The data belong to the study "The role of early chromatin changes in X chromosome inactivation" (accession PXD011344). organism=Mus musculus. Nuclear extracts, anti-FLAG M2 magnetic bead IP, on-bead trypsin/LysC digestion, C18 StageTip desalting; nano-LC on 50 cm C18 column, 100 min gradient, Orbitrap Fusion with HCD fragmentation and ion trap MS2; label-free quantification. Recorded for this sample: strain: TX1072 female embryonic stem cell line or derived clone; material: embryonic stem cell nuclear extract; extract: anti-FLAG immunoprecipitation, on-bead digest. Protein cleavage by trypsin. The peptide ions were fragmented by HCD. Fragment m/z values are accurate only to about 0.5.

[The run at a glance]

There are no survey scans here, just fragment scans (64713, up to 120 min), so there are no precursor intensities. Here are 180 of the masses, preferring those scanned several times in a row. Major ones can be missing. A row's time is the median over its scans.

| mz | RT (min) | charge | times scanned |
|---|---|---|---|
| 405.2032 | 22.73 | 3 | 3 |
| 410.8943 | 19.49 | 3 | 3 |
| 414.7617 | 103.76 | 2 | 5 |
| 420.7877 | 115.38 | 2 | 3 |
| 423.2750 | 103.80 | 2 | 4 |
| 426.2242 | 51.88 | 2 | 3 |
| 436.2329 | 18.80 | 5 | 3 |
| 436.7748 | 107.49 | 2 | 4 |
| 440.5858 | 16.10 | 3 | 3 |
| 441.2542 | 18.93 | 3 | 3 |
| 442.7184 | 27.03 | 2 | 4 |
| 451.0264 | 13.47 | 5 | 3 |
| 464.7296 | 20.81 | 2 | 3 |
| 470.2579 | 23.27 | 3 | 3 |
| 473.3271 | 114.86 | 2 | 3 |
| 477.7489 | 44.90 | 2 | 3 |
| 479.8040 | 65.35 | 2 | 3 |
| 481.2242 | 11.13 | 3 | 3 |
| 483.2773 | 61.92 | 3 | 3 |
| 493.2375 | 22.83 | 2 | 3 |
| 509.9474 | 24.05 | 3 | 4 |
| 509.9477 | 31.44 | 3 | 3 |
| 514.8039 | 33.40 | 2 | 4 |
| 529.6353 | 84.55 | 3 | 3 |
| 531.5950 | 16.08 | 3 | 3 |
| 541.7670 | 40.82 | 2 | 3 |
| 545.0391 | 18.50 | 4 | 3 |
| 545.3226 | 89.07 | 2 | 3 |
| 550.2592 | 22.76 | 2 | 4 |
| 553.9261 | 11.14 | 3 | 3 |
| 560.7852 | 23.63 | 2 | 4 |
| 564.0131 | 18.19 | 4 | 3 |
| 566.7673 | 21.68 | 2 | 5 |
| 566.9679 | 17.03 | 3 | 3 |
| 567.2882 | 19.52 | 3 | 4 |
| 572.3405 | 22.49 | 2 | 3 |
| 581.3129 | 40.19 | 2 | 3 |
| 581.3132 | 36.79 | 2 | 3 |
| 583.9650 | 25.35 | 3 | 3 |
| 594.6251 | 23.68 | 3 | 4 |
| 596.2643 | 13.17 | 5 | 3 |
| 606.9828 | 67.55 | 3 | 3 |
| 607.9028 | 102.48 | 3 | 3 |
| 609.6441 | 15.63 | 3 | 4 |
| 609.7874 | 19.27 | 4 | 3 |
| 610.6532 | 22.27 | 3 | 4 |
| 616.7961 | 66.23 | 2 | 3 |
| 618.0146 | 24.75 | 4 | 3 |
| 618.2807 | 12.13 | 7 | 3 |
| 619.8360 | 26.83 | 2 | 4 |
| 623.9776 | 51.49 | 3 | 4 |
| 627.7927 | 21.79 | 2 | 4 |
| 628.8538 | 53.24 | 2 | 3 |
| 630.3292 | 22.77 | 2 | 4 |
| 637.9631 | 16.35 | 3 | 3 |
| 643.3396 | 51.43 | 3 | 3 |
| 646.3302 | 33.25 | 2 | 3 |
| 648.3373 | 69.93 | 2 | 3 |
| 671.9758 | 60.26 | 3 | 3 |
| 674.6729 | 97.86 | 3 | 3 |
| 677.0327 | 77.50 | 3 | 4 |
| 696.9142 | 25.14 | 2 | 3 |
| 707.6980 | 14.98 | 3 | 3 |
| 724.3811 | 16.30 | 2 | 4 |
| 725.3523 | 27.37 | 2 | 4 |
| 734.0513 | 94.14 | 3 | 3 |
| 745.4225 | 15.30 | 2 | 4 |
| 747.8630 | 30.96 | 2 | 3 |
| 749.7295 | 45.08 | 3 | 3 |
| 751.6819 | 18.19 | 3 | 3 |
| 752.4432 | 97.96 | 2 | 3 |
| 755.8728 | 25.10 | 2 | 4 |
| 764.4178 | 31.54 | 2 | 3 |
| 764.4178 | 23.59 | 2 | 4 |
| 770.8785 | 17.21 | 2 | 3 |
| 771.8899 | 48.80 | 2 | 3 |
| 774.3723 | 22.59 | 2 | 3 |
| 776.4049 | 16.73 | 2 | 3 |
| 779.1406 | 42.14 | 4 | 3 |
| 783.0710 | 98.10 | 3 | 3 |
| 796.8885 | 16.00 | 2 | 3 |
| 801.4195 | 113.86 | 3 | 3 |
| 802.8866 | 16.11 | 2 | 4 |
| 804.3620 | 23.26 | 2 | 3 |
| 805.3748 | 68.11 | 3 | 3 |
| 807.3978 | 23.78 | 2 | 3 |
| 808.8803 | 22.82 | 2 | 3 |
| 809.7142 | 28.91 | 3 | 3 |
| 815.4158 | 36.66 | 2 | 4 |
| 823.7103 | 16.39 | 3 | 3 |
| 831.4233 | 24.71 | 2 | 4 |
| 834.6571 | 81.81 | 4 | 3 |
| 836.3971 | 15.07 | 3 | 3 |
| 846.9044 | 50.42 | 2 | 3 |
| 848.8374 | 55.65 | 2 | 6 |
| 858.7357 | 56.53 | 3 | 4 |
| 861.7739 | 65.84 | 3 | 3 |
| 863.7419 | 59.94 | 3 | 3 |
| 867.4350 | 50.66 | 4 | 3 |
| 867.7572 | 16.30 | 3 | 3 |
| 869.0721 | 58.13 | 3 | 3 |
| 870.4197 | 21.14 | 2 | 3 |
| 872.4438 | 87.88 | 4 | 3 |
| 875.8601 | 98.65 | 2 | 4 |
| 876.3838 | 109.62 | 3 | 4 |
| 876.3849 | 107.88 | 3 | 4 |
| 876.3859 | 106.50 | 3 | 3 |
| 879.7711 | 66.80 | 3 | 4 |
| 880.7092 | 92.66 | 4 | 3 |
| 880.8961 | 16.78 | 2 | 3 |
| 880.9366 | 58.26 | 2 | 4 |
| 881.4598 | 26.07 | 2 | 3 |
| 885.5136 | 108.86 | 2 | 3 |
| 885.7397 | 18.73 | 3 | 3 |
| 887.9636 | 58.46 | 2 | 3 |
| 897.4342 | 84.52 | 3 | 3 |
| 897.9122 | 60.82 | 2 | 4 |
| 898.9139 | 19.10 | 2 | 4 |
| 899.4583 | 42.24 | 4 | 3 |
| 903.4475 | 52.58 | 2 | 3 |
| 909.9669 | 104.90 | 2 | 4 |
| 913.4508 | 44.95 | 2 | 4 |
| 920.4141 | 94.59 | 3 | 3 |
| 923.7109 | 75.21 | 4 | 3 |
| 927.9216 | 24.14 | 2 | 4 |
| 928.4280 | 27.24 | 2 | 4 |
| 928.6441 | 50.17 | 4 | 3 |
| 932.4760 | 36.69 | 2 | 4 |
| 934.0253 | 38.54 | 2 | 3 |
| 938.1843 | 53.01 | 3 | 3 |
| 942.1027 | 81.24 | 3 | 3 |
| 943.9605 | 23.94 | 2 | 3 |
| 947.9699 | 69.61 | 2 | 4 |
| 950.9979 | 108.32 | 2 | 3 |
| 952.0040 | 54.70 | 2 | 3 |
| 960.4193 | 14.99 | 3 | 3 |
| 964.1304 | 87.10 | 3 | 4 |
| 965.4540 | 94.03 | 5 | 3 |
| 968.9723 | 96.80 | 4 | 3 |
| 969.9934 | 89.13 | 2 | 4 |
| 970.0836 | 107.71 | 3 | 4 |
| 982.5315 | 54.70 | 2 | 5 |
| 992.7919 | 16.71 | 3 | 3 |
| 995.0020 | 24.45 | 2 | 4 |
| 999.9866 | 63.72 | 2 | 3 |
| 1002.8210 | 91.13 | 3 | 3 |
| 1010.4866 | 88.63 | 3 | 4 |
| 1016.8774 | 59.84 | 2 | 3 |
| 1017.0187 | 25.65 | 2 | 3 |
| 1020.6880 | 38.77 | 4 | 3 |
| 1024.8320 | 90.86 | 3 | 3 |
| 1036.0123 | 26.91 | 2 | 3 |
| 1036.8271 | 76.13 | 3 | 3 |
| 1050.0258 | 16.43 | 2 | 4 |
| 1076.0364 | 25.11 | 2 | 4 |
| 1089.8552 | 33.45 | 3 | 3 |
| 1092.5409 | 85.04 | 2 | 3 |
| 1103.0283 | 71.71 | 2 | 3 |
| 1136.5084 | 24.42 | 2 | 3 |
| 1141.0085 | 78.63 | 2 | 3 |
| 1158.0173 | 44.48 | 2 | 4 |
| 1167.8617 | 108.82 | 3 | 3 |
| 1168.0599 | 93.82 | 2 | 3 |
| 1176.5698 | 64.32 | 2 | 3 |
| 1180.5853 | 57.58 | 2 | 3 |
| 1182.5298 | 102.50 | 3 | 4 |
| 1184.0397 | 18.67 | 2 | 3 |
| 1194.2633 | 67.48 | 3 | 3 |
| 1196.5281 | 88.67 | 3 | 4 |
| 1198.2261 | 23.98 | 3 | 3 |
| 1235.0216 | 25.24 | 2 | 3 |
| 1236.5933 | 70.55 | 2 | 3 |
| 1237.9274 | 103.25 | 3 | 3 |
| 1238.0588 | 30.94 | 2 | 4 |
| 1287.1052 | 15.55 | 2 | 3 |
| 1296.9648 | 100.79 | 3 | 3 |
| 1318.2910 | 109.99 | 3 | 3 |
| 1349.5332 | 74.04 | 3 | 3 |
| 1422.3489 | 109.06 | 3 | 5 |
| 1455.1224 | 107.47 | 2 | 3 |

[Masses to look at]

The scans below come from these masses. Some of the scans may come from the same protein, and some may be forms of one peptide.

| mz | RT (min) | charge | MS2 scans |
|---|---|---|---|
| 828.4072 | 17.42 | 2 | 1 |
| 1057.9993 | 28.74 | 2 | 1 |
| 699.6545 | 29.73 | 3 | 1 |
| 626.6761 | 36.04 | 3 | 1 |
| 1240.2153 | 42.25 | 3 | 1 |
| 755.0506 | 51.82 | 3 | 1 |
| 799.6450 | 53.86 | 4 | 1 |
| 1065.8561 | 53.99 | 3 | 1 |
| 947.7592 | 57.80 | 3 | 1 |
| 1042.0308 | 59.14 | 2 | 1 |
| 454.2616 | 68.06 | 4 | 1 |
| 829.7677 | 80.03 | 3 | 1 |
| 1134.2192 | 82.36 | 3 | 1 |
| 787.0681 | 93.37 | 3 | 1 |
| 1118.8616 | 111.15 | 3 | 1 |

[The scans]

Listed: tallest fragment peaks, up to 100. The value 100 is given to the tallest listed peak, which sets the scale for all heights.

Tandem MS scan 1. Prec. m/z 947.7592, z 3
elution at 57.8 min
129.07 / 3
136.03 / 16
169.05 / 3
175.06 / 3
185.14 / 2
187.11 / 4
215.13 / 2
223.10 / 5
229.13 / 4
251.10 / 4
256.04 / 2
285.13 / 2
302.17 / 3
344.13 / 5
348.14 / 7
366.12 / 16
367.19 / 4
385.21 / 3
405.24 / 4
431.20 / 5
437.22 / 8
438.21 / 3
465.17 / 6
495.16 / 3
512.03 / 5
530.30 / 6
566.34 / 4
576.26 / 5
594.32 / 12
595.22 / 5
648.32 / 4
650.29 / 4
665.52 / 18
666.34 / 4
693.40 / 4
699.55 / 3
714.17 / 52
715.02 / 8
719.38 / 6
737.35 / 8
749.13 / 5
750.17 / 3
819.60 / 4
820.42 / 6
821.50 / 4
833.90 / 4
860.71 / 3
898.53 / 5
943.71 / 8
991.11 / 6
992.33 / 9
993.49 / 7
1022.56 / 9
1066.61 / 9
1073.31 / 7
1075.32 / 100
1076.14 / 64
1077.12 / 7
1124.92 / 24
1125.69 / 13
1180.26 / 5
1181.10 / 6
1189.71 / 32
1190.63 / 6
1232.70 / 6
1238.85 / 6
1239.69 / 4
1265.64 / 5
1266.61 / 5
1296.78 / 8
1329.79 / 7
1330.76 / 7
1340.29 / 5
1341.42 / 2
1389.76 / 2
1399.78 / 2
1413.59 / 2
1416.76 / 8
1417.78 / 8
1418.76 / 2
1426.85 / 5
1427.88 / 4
Annotated peaks: immonium Y 136.03; y1 175.06; a2 223.10; b2 251.10; b3-H2O 348.14; b3 366.12; b3 13C 367.19; y3 385.21; b4 465.17; b5-H2O 576.26; b5 594.32; b5 13C 595.22; b6 693.40; y8 820.42; y8 13C 821.50; y20²⁺ 991.11; y10 992.33; y10 13C 993.49; y22²⁺ 1075.32; y23²⁺ or b23-H2O²⁺ 1124.92; y25²⁺ 1238.85; y13 1265.64; y13 13C 1266.61
Proposed peptides:
1. YSDVEVPASVTGHSFASDGDSGTCSPLR [0.99]
Source protein: Alpha-adducin (Add1, Q9QYC0)

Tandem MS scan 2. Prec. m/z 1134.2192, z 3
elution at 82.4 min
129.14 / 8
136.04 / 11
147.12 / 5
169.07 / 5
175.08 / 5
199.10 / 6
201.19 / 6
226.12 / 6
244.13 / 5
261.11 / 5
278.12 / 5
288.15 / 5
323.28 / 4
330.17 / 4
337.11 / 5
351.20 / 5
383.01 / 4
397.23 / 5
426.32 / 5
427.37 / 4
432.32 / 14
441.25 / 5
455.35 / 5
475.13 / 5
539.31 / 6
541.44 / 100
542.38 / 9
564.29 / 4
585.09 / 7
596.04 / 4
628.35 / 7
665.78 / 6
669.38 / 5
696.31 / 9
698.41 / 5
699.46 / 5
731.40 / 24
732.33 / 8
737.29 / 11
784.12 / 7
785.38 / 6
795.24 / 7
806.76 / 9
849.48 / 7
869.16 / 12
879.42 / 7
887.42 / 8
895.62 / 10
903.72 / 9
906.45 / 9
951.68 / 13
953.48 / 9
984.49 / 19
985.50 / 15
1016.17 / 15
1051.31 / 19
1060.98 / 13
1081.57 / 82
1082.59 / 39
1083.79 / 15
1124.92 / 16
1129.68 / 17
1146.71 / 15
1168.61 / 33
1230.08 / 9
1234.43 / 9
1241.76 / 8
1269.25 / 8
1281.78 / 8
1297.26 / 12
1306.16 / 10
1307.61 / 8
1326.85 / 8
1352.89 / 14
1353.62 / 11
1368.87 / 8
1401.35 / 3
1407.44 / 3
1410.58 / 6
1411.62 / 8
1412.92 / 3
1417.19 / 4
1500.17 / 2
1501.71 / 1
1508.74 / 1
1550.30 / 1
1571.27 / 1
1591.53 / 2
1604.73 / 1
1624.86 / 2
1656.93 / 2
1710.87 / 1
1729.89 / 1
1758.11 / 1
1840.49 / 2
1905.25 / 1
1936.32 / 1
Annotated peaks: immonium Y 136.04; y1 175.08; y2-H2O 244.13; y4 432.32; y11²⁺ 541.44; b7 696.31; y7 731.40; y7 13C 732.33; y9 887.42; b17²⁺ 895.62; y10 984.49; y10 13C 985.50; y11 1081.57; y11 13C 1082.59; y12 1168.61; y13 1281.78; y26²⁺ 1352.89; y14 1368.87; y27-H2O²⁺ 1401.35
Proposed peptides:
1. YSDGGTDPALTRPEMPTLESLSPPGVPSDGISR with an M+1 precursor [0.90]
Source protein: NUAK family SNF1-like kinase 1 (Nuak1, Q641K5)

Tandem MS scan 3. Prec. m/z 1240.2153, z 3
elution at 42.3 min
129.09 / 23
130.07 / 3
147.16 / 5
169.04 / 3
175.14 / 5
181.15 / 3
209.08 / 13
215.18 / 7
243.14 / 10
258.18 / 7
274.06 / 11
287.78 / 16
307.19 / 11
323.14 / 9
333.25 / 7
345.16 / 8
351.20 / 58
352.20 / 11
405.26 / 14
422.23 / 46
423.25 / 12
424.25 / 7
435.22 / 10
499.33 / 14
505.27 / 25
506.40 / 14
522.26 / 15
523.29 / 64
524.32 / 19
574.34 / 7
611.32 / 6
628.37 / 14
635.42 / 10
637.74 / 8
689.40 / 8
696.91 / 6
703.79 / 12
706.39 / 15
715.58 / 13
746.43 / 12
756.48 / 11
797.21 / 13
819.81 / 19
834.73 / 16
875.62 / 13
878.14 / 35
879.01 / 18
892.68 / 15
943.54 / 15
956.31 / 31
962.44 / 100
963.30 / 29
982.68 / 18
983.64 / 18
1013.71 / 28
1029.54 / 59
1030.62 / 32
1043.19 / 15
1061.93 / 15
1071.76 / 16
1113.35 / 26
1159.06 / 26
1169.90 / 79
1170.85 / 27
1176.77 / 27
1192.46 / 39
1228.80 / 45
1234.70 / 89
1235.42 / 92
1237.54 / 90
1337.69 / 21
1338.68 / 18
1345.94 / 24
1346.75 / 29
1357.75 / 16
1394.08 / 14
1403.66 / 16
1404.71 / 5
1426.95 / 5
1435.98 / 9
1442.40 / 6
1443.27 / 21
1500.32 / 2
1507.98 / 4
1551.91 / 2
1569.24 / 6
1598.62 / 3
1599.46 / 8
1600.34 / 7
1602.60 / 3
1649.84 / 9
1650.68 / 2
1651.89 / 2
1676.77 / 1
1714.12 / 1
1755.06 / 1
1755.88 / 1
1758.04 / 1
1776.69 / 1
Annotated peaks: y1-H2O 129.09; y1 147.16; y3 307.19; a3 323.14; b3-H2O 333.25; b3 351.20; b3 13C 352.20; b4-NH3 405.26; b4 422.23; b4 13C 423.25; y4 435.22; b5-H2O or y5-NH3 505.27; y5 522.26; b5 523.29; b5 13C 524.32; y6 635.42; y7 706.39; b26³⁺ 962.44; y10 1029.54; y10 13C 1030.62; y19²⁺ 1113.35; b24²⁺ 1345.94; b25²⁺ 1394.08; y13 1403.66; y13 13C 1404.71; y25²⁺ 1435.98; y29²⁺ 1598.62; b16 1649.84; b16 13C 1650.68
Proposed peptides:
1. VNHATPSAAYAHSADRDWYSDNEMPPEALSQGCK [0.99]
Source protein: Alkaline phosphatase, tissue-nonspecific isozyme (Alpl, P09242)

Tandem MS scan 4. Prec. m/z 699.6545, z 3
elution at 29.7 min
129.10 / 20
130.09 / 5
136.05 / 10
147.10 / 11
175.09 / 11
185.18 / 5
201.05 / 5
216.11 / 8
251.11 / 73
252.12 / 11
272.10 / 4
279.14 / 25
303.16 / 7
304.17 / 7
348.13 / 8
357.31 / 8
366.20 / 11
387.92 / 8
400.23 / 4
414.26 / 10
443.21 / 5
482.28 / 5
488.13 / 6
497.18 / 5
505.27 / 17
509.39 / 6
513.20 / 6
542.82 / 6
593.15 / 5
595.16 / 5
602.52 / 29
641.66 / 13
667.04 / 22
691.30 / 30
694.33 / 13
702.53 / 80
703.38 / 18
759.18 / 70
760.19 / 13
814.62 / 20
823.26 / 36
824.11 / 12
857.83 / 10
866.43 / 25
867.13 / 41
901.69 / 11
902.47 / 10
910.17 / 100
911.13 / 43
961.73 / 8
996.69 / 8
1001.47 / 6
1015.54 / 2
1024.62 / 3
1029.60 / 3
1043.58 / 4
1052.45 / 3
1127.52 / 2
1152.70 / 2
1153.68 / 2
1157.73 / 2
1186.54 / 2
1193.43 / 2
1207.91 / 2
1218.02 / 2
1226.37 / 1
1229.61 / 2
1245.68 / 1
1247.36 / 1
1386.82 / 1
Annotated peaks: immonium Y 136.05; y1 175.09; a2 251.11; b2 279.14; b3-H2O 348.13; b3 366.20; y6²⁺ 387.92; y3-NH3 443.21; y8²⁺ 509.39; y10²⁺ 602.52; y11²⁺ 667.04; b6 694.33; y12²⁺ 702.53; y13²⁺ 759.18; y14²⁺ 823.26; y15-H2O²⁺ or y15-NH3²⁺ 857.83; y15²⁺ or a8 866.43; y16²⁺ 910.17; b17²⁺ 961.73; y10-NH3 1186.54
Proposed peptides:
1. DYSSQIAEGEQDSNLRER [0.99]
Source protein: Coiled-coil domain-containing protein 160 (Ccdc160, Q3UYG1)

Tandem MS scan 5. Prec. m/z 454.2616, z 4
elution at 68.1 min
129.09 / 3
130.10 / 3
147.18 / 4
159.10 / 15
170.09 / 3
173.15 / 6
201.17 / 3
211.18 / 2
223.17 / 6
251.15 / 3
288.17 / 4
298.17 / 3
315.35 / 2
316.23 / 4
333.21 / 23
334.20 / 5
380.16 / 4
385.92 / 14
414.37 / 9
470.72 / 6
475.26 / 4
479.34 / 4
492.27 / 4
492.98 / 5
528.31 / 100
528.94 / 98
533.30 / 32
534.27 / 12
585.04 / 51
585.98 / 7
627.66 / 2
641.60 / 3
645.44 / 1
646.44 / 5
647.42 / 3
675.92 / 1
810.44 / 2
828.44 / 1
Annotated peaks: y1-H2O 129.09; y1-NH3 130.10; y1 147.18; immonium W 159.10; y2-NH3 316.23; y2 333.21; b7²⁺ 385.92; b8²⁺ 414.37; b9²⁺ 470.72; b10²⁺ 528.31; y4 533.30; y4 13C 534.27; b11²⁺ 585.04; b12²⁺ 641.60; y5 646.44; y5 13C 647.42
Proposed peptides:
1. ARGTRLDGLDLISIWK [0.99]
Source protein: Alkaline phosphatase, tissue-nonspecific isozyme (Alpl, P09242)

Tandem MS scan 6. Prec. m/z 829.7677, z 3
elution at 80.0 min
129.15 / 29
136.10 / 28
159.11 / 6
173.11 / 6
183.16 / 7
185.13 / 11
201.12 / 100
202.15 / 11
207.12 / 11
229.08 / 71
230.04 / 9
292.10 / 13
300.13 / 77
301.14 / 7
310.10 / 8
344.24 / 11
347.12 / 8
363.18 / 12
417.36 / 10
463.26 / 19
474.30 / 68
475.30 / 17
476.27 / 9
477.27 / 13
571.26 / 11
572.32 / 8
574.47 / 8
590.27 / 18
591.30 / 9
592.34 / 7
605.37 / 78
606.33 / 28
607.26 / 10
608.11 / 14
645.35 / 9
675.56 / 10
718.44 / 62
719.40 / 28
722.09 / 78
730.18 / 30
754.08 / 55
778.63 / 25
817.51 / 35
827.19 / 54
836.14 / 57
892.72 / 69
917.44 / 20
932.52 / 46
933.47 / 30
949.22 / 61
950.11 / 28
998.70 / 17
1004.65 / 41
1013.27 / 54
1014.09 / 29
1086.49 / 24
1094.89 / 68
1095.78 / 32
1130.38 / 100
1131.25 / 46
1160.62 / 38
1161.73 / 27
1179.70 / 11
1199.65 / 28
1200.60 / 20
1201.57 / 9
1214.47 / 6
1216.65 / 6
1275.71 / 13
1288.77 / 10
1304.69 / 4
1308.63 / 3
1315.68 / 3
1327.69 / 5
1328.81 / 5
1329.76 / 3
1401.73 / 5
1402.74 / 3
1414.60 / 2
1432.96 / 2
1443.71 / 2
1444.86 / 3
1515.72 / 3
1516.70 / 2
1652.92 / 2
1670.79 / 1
Annotated peaks: y1-H2O 129.15; immonium Y 136.10; a2 201.12; b2 229.08; b3 300.13; y4 417.36; b4 463.26; y5 474.30; y5 13C 475.30; y6 605.37; y6 13C 606.33; y12²⁺ 645.35; y7 718.44; y7 13C 719.40; b12²⁺ 722.09; y19³⁺ 730.18; y20³⁺ 754.08; b13²⁺ 778.63; y8 817.51; y15²⁺ 827.19; b14²⁺ 836.14; y16²⁺ 892.72; y9 932.52; y9 13C 933.47; y17²⁺ 949.22; b17-H2O²⁺ 998.70; y18²⁺ 1013.27; b9 1086.49; y19²⁺ 1094.89; y20²⁺ 1130.38; y11 1160.62; y11 13C 1161.73; b10 1199.65; b10 13C 1200.60; y12 1288.77; b11 1327.69; b11 13C 1328.81; y13 1401.73; y13 13C 1402.74; y14 1515.72; y14 13C 1516.70; y15 1652.92; b14 1670.79
Proposed peptides:
1. DIAYQLMHNIKDIDVIMGGGRK [0.99]
Source protein: Alkaline phosphatase, tissue-nonspecific isozyme (Alpl, P09242)

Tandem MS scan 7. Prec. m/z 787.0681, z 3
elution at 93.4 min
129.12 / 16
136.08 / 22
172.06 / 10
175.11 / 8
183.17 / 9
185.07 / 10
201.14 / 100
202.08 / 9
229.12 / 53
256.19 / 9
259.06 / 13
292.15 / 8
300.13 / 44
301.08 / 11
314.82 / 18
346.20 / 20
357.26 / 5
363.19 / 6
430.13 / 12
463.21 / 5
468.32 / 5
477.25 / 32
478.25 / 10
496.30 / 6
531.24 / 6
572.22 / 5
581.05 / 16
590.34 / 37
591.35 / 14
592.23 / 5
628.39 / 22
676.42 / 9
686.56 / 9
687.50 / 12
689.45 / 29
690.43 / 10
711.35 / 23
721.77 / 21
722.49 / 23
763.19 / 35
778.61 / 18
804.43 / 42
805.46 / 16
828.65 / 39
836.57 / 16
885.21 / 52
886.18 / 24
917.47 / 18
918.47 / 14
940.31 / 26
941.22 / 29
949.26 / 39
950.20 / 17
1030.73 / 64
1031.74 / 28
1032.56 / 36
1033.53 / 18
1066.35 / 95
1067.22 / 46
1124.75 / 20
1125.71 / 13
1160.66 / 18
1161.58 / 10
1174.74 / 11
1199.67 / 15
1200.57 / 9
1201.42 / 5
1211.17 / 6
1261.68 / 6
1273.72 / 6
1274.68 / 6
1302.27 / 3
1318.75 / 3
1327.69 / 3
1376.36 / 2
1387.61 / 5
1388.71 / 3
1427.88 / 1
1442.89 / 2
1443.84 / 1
Compared with scan 6, this peptide measures about 128.10 Da lighter. Shared peaks include scan 6's b2, b3, b4, b10, b11, b12²⁺ and b13²⁺. Moved by the same mass: that scan's y5 to 346.20 (y4 here), y6 to 477.25 (y5 here), y7 to 590.34 (y6 here), y8 to 689.45 (y7 here), y9 to 804.43 (y8 here).
Annotated peaks: immonium Y 136.08; y1 175.11; a2 201.14; b2 229.12; b3 300.13; y4 346.20; b4 463.21; y5 477.25; y5 13C 478.25; y11²⁺ 581.05; y6 590.34; y12-H2O²⁺ or b16³⁺ 628.39; a6 676.42; y18³⁺ or b6-NH3 687.50; y7 689.45; y7 13C 690.43; y19³⁺ 711.35; b12²⁺ 721.77; y14²⁺ 763.19; b13²⁺ 778.61; y8 804.43; y8 13C 805.46; y15²⁺ 828.65; y16²⁺ 885.21; y9 917.47; y17²⁺ 949.26; y18²⁺ 1030.73; y10 1032.56; y10 13C 1033.53; y19²⁺ 1066.35; y11 1160.66; y11 13C 1161.58; b10 1199.67; b10 13C 1200.57; y12 1273.72; y12 13C 1274.68; b11 1327.69; b12 1442.89; b12 13C 1443.84
Proposed peptides:
1. DIAYQLMHNIKDIDVIMGGGR [0.99]
Source protein: Alkaline phosphatase, tissue-nonspecific isozyme (Alpl, P09242)

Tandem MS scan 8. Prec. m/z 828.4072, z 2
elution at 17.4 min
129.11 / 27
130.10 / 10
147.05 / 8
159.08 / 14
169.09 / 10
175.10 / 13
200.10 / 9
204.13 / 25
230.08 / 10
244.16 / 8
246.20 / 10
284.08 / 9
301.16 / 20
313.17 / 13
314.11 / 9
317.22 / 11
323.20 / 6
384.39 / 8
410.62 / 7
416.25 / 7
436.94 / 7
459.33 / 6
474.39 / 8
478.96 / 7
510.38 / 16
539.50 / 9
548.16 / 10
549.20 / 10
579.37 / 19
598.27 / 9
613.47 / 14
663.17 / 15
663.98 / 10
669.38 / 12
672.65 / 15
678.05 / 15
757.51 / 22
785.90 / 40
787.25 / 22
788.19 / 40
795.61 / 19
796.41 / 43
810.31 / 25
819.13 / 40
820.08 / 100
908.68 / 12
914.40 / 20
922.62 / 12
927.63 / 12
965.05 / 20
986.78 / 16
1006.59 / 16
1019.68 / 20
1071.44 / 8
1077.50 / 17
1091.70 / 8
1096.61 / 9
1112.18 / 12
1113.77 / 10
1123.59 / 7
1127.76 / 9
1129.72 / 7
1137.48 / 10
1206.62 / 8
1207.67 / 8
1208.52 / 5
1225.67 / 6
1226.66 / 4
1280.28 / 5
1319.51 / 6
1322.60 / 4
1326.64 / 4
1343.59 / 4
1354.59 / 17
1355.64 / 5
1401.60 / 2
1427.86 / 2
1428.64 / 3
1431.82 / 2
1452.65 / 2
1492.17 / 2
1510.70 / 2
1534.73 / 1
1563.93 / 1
Annotated peaks: y1-H2O 129.11; y1 147.05; b2 200.10; y2 204.13; b3 313.17; y3 317.22; y10²⁺ 539.50; b5 579.37; y12²⁺ 672.65; precursor-H2O²⁺ 819.13; y9 1006.59; y10 1077.50; b10-NH3 1123.59; y11 1206.62; b12-NH3 1322.60; y12-NH3 1326.64; y12 1343.59; b13 1452.65; y14-NH3 1510.70
Proposed peptides:
1. QALHEAVEM[Oxidation]DQAIGK [0.99]
Source protein: Alkaline phosphatase, tissue-nonspecific isozyme (Alpl, P09242)

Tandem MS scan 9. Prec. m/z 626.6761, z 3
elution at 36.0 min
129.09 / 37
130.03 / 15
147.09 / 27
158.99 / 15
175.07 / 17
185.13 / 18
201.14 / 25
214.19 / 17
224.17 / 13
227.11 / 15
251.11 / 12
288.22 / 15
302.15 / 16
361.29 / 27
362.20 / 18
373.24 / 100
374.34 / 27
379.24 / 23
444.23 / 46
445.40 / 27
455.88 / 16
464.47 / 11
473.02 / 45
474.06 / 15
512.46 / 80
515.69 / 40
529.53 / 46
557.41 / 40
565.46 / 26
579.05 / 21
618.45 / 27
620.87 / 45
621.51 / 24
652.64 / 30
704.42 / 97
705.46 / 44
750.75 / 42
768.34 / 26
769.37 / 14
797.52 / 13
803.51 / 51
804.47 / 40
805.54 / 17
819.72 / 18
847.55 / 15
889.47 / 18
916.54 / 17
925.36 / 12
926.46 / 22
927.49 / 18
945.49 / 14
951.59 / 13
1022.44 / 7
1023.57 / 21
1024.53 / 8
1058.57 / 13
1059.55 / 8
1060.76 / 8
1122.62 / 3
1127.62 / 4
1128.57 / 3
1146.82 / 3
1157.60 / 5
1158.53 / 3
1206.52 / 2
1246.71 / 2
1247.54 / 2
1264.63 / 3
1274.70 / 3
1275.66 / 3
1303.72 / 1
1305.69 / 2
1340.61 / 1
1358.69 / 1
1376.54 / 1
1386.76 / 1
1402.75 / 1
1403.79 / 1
Annotated peaks: no ion series assigned
Proposed peptides: no reliable match

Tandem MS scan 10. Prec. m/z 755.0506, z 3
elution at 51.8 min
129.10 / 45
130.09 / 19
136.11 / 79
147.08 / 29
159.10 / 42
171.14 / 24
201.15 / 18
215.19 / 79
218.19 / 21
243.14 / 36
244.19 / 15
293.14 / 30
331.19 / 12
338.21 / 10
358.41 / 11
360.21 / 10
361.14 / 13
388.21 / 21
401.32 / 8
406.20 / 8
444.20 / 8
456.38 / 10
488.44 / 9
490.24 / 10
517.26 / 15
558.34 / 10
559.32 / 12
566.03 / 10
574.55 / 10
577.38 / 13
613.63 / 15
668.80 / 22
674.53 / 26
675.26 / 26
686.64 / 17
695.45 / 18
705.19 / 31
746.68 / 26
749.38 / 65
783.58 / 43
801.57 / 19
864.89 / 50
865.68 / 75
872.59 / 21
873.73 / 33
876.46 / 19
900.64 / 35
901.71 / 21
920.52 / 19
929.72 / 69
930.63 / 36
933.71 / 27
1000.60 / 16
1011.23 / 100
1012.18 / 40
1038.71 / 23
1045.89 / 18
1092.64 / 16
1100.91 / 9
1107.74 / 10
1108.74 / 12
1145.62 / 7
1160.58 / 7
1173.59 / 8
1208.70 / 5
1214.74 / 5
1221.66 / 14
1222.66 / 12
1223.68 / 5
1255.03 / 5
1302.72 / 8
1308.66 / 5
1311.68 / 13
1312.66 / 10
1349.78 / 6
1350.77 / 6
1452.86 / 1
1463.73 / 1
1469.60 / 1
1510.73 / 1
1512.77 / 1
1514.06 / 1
Annotated peaks: y1-H2O 129.10; immonium Y 136.11; y1 147.08; y2-NH3 201.15; a2 215.19; y2 218.19; b2 243.14; y3 331.19; b3-H2O 388.21; y7²⁺ or b6²⁺ 401.32; b3 406.20; y4 444.20; y13³⁺ 488.44; b4-H2O 517.26; y5 558.34; b9-H2O²⁺ or y15³⁺ 577.38; y17³⁺ 674.53; y12²⁺ 675.26; y6 686.64; precursor-H2O³⁺ 749.38; y14²⁺ 783.58; y7 801.57; y15²⁺ 864.89; y8 872.59; y16-H2O²⁺ 920.52; y16²⁺ 929.72; y17²⁺ 1011.23; y10 1092.64; y11 1221.66; y11 13C 1222.66; y12 1349.78; y12 13C 1350.77
Proposed peptides:
1. ELYEYCIKEGYADKNLIAK [0.99]
Source protein: Protein BUD31 homolog (Bud31, Q6PGH1)

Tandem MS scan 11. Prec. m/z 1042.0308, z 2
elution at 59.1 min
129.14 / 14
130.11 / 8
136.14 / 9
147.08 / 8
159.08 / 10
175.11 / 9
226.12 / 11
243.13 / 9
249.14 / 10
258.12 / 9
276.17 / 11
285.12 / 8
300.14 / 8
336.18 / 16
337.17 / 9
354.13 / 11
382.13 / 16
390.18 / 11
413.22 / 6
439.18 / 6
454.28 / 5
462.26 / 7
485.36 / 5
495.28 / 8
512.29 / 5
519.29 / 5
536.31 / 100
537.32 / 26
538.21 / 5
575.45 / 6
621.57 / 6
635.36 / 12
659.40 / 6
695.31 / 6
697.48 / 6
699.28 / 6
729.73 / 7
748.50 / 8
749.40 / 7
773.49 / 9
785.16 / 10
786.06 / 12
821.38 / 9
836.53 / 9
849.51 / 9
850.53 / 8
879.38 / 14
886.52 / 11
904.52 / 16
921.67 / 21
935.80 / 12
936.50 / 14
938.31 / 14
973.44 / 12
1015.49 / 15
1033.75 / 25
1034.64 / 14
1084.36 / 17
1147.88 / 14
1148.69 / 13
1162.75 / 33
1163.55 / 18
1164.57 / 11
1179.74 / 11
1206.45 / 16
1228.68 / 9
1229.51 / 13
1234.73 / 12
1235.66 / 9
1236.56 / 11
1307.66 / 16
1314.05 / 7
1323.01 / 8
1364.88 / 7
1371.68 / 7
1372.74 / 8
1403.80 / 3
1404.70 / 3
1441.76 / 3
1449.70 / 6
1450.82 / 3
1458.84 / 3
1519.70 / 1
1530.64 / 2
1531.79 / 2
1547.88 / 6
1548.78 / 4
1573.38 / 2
Annotated peaks: y1-H2O 129.14; y1 147.08; a2 249.14; y2-H2O 258.12; y2 276.17; a3 336.18; y3 439.18; y4-NH3 519.29; y4 536.31; y4 13C 537.32; y5 635.36; b6-NH3 695.31; a7 821.38; b7 849.51; y8 921.67; b8 936.50; y9 1034.64; b10 1162.75; y11 1234.73; y11 13C 1235.66; y12 1371.68; y12 13C 1372.74; y13-NH3 1441.76; y13 1458.84; b14 1547.88; b14 13C 1548.78
Proposed peptides:
1. YLSFNSHSLITANVPYEK [0.99]
Source protein: F-box/WD repeat-containing protein 8 (Fbxw8, Q8BIA4)

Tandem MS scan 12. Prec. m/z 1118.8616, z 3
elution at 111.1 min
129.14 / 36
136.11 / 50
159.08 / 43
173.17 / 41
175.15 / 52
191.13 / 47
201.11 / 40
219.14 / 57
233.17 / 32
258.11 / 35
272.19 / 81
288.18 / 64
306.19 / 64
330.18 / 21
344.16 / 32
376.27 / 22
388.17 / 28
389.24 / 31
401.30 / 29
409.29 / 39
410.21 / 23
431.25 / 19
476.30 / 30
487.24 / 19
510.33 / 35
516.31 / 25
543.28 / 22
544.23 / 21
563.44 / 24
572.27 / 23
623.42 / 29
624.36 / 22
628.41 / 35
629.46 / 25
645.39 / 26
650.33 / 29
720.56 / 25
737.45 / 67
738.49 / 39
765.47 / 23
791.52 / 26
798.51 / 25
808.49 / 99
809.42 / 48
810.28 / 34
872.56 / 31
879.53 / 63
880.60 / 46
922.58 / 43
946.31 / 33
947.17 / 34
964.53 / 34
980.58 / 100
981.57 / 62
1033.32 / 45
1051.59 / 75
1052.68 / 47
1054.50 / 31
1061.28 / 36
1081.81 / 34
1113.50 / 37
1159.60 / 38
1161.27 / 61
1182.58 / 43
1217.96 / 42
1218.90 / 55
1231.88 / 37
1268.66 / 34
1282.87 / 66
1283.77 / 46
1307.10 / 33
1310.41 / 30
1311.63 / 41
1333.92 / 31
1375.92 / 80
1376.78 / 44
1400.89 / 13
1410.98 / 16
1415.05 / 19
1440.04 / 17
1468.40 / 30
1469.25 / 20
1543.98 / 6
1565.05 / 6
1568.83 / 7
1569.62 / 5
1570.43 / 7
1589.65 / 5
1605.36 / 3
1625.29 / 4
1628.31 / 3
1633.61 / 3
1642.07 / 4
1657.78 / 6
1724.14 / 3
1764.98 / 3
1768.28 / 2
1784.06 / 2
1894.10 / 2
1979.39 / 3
Annotated peaks: immonium W 159.08; y1 175.15; a2 191.13; b2 219.14; y2 272.19; b3-H2O 288.18; b3 306.19; b4-H2O 401.30; y3 409.29; b5 476.30; y4 510.33; y5 623.42; y7 765.47; y18²⁺ 947.17; y20²⁺ 1061.28; y22²⁺ 1161.27; y23²⁺ 1218.90; y25²⁺ 1375.92; y26²⁺ 1440.04; y29²⁺ 1568.83; y30²⁺ 1642.07; b16 1784.06
Proposed peptides:
1. AFSLGQWEDSLEVSSFCSEALVTCAALTHPR [0.99]
Source protein: Proline-, glutamic acid- and leucine-rich protein 1 (Pelp1, Q9DBD5)

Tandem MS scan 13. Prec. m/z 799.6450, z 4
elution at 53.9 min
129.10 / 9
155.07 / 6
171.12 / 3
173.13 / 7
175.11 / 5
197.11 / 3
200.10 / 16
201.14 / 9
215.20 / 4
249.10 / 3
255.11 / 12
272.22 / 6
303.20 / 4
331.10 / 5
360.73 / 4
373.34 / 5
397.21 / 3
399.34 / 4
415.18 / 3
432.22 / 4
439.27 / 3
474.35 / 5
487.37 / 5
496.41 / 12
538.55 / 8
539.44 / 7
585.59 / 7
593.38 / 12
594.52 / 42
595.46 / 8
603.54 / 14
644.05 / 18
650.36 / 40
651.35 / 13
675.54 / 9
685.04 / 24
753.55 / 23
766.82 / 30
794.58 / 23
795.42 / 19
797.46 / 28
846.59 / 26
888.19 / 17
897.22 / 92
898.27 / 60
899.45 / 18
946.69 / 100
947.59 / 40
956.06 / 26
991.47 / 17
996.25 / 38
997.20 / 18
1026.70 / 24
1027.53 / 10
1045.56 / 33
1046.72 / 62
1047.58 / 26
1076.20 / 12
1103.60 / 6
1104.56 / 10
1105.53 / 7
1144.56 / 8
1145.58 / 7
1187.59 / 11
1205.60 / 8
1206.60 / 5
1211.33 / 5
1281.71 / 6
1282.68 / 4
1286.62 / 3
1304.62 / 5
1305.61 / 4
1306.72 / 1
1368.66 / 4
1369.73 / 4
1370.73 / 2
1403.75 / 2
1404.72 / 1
Annotated peaks: b2 129.10; y1 175.11; b3 200.10; y2-NH3 255.11; y2 272.22; a4 303.20; b4 331.10; y3 373.34; y7²⁺ 399.34; b5 432.22; b10²⁺ 496.41; y5 593.38; b12²⁺ 603.54; y6 650.36; y6 13C 651.35; y12²⁺ or b20³⁺ 685.04; b22³⁺ 766.82; y7 797.46; y15²⁺ 846.59; y16²⁺ 897.22; y17²⁺ 946.69; y26³⁺ 956.06; b10 991.47; y18²⁺ 996.25; b20²⁺ 1026.70; y9 1045.56; y19²⁺ 1046.72; b21²⁺ 1076.20; b11 1104.56; b11 13C 1105.53; y10 1144.56; b12-H2O 1187.59; b12 1205.60; b12 13C 1206.60; y22²⁺ 1211.33; y11 1281.71; y11 13C 1282.68; b13-H2O 1286.62; b13 1304.62; b13 13C 1305.61; y12 1368.66; y12 13C 1369.73; b14 1403.75; b14 13C 1404.72
Proposed peptides:
1. AGAMTSQKDTLTVVTADHSHVFTFGGYTPR [0.99]
Source protein: Alkaline phosphatase, tissue-nonspecific isozyme (Alpl, P09242)

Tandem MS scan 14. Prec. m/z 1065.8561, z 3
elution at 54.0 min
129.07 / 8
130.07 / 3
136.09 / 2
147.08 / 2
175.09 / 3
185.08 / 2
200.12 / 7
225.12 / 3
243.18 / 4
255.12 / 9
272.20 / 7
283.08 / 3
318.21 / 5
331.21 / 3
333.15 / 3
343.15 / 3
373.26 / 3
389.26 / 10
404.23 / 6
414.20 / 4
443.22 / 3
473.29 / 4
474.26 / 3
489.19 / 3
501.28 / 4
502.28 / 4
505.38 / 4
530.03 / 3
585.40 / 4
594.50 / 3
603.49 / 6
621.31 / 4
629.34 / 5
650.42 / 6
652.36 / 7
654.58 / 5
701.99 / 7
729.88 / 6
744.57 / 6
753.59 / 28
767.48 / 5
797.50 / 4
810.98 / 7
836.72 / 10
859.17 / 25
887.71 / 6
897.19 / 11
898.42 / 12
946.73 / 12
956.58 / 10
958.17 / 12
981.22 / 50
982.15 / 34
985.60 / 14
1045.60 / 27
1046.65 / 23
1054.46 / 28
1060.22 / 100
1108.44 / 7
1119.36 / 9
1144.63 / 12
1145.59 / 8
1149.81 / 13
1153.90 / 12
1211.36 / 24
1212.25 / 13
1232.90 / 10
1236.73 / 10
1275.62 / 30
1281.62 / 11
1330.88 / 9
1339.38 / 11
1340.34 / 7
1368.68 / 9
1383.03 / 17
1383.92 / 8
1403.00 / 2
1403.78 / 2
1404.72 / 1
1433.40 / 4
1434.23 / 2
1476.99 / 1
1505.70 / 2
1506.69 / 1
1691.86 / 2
Same neutral mass as scan 13, in a different charge state and at about the same time. Recurring here: that scan's y7, y9, y10, y11, y12, y16²⁺, y17²⁺ and y22²⁺.
Annotated peaks: b2 129.07; immonium Y 136.09; y1 175.09; b3 200.12; y2-NH3 255.12; y2 272.20; b4 331.21; y3 373.26; a5 404.23; b5-H2O 414.20; b6-H2O 501.28; b12²⁺ 603.49; b7-H2O 629.34; y6 650.42; y7 797.50; y14²⁺ 810.98; y16²⁺ 897.19; y8 898.42; y17²⁺ 946.73; b19²⁺ 958.17; y9 1045.60; precursor-H2O³⁺ 1060.22; y10 1144.63; y10 13C 1145.59; b22²⁺ 1149.81; y21²⁺ 1153.90; y22²⁺ 1211.36; y23²⁺ 1275.62; y11 1281.62; b26²⁺ 1330.88; y24²⁺ 1339.38; y12 1368.68; y25²⁺ 1383.03; b14 1403.78; b14 13C 1404.72; y26²⁺ 1433.40; y13 1505.70; y13 13C 1506.69; y15 1691.86
Proposed peptides:
1. AGAMTSQKDTLTVVTADHSHVFTFGGYTPR [0.99]
Source protein: Alkaline phosphatase, tissue-nonspecific isozyme (Alpl, P09242)

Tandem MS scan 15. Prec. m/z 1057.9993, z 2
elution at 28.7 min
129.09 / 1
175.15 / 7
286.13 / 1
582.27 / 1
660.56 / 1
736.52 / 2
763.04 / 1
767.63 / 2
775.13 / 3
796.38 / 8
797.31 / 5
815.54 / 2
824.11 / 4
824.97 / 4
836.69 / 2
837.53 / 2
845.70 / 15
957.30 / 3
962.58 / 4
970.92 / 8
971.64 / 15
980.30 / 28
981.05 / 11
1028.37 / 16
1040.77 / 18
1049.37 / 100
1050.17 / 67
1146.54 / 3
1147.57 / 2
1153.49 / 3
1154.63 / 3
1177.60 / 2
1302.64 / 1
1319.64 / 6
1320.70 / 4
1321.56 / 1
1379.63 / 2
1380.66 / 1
Annotated peaks: y1 175.15; y2-H2O 286.13; b4 582.27; y5 736.52; b6 796.38; b6 13C 797.31; y13²⁺ 845.70; y7 962.58; b15²⁺ 970.92; precursor-H2O²⁺ 1049.37; b9 1153.49; b9 13C 1154.63; y10-NH3 1302.64; y10 1319.64; y10 13C 1320.70; b11 1379.63; b11 13C 1380.66
Proposed peptides:
1. YFDRVDENNPEYLRER [0.90]
Source protein: Alpha-adducin (Add1, Q9QYC0)

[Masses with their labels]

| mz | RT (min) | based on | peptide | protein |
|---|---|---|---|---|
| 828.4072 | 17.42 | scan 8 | QALHEAVEM[Oxidation]DQAIGK | Alpl |
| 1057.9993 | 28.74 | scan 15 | YFDRVDENNPEYLRER | Add1 |
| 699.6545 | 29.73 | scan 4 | DYSSQIAEGEQDSNLRER | Ccdc160 |
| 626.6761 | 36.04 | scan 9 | unknown | - |
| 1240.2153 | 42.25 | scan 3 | VNHATPSAAYAHSADRDWYSDNEMPPEALSQGCK | Alpl |
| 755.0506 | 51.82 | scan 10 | ELYEYCIKEGYADKNLIAK | Bud31 |
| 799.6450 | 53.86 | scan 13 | AGAMTSQKDTLTVVTADHSHVFTFGGYTPR | Alpl |
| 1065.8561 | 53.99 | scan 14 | AGAMTSQKDTLTVVTADHSHVFTFGGYTPR | Alpl |
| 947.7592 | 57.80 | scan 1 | YSDVEVPASVTGHSFASDGDSGTCSPLR | Add1 |
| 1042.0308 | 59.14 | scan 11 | YLSFNSHSLITANVPYEK | Fbxw8 |
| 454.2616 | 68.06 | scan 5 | ARGTRLDGLDLISIWK | Alpl |
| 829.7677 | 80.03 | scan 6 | DIAYQLMHNIKDIDVIMGGGRK | Alpl |
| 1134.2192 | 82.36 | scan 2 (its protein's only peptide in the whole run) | YSDGGTDPALTRPEMPTLESLSPPGVPSDGISR with an M+1 precursor | Nuak1 (rests on one peptide) |
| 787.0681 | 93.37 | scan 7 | DIAYQLMHNIKDIDVIMGGGR | Alpl |
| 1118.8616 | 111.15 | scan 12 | AFSLGQWEDSLEVSSFCSEALVTCAALTHPR | Pelp1 |

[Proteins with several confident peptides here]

- Scans 1 and 15: 2 peptides of Alpha-adducin (Add1, Q9QYC0). These scans cover residues 24-39 and 407-434 of its 735 residues.
- Scans 3, 5, 6, 7, 8, 13 and 14: 6 peptides of Alkaline phosphatase, tissue-nonspecific isozyme (Alpl, P09242). These scans cover residues 169-224, 242-257 and 347-391 of its 524 residues.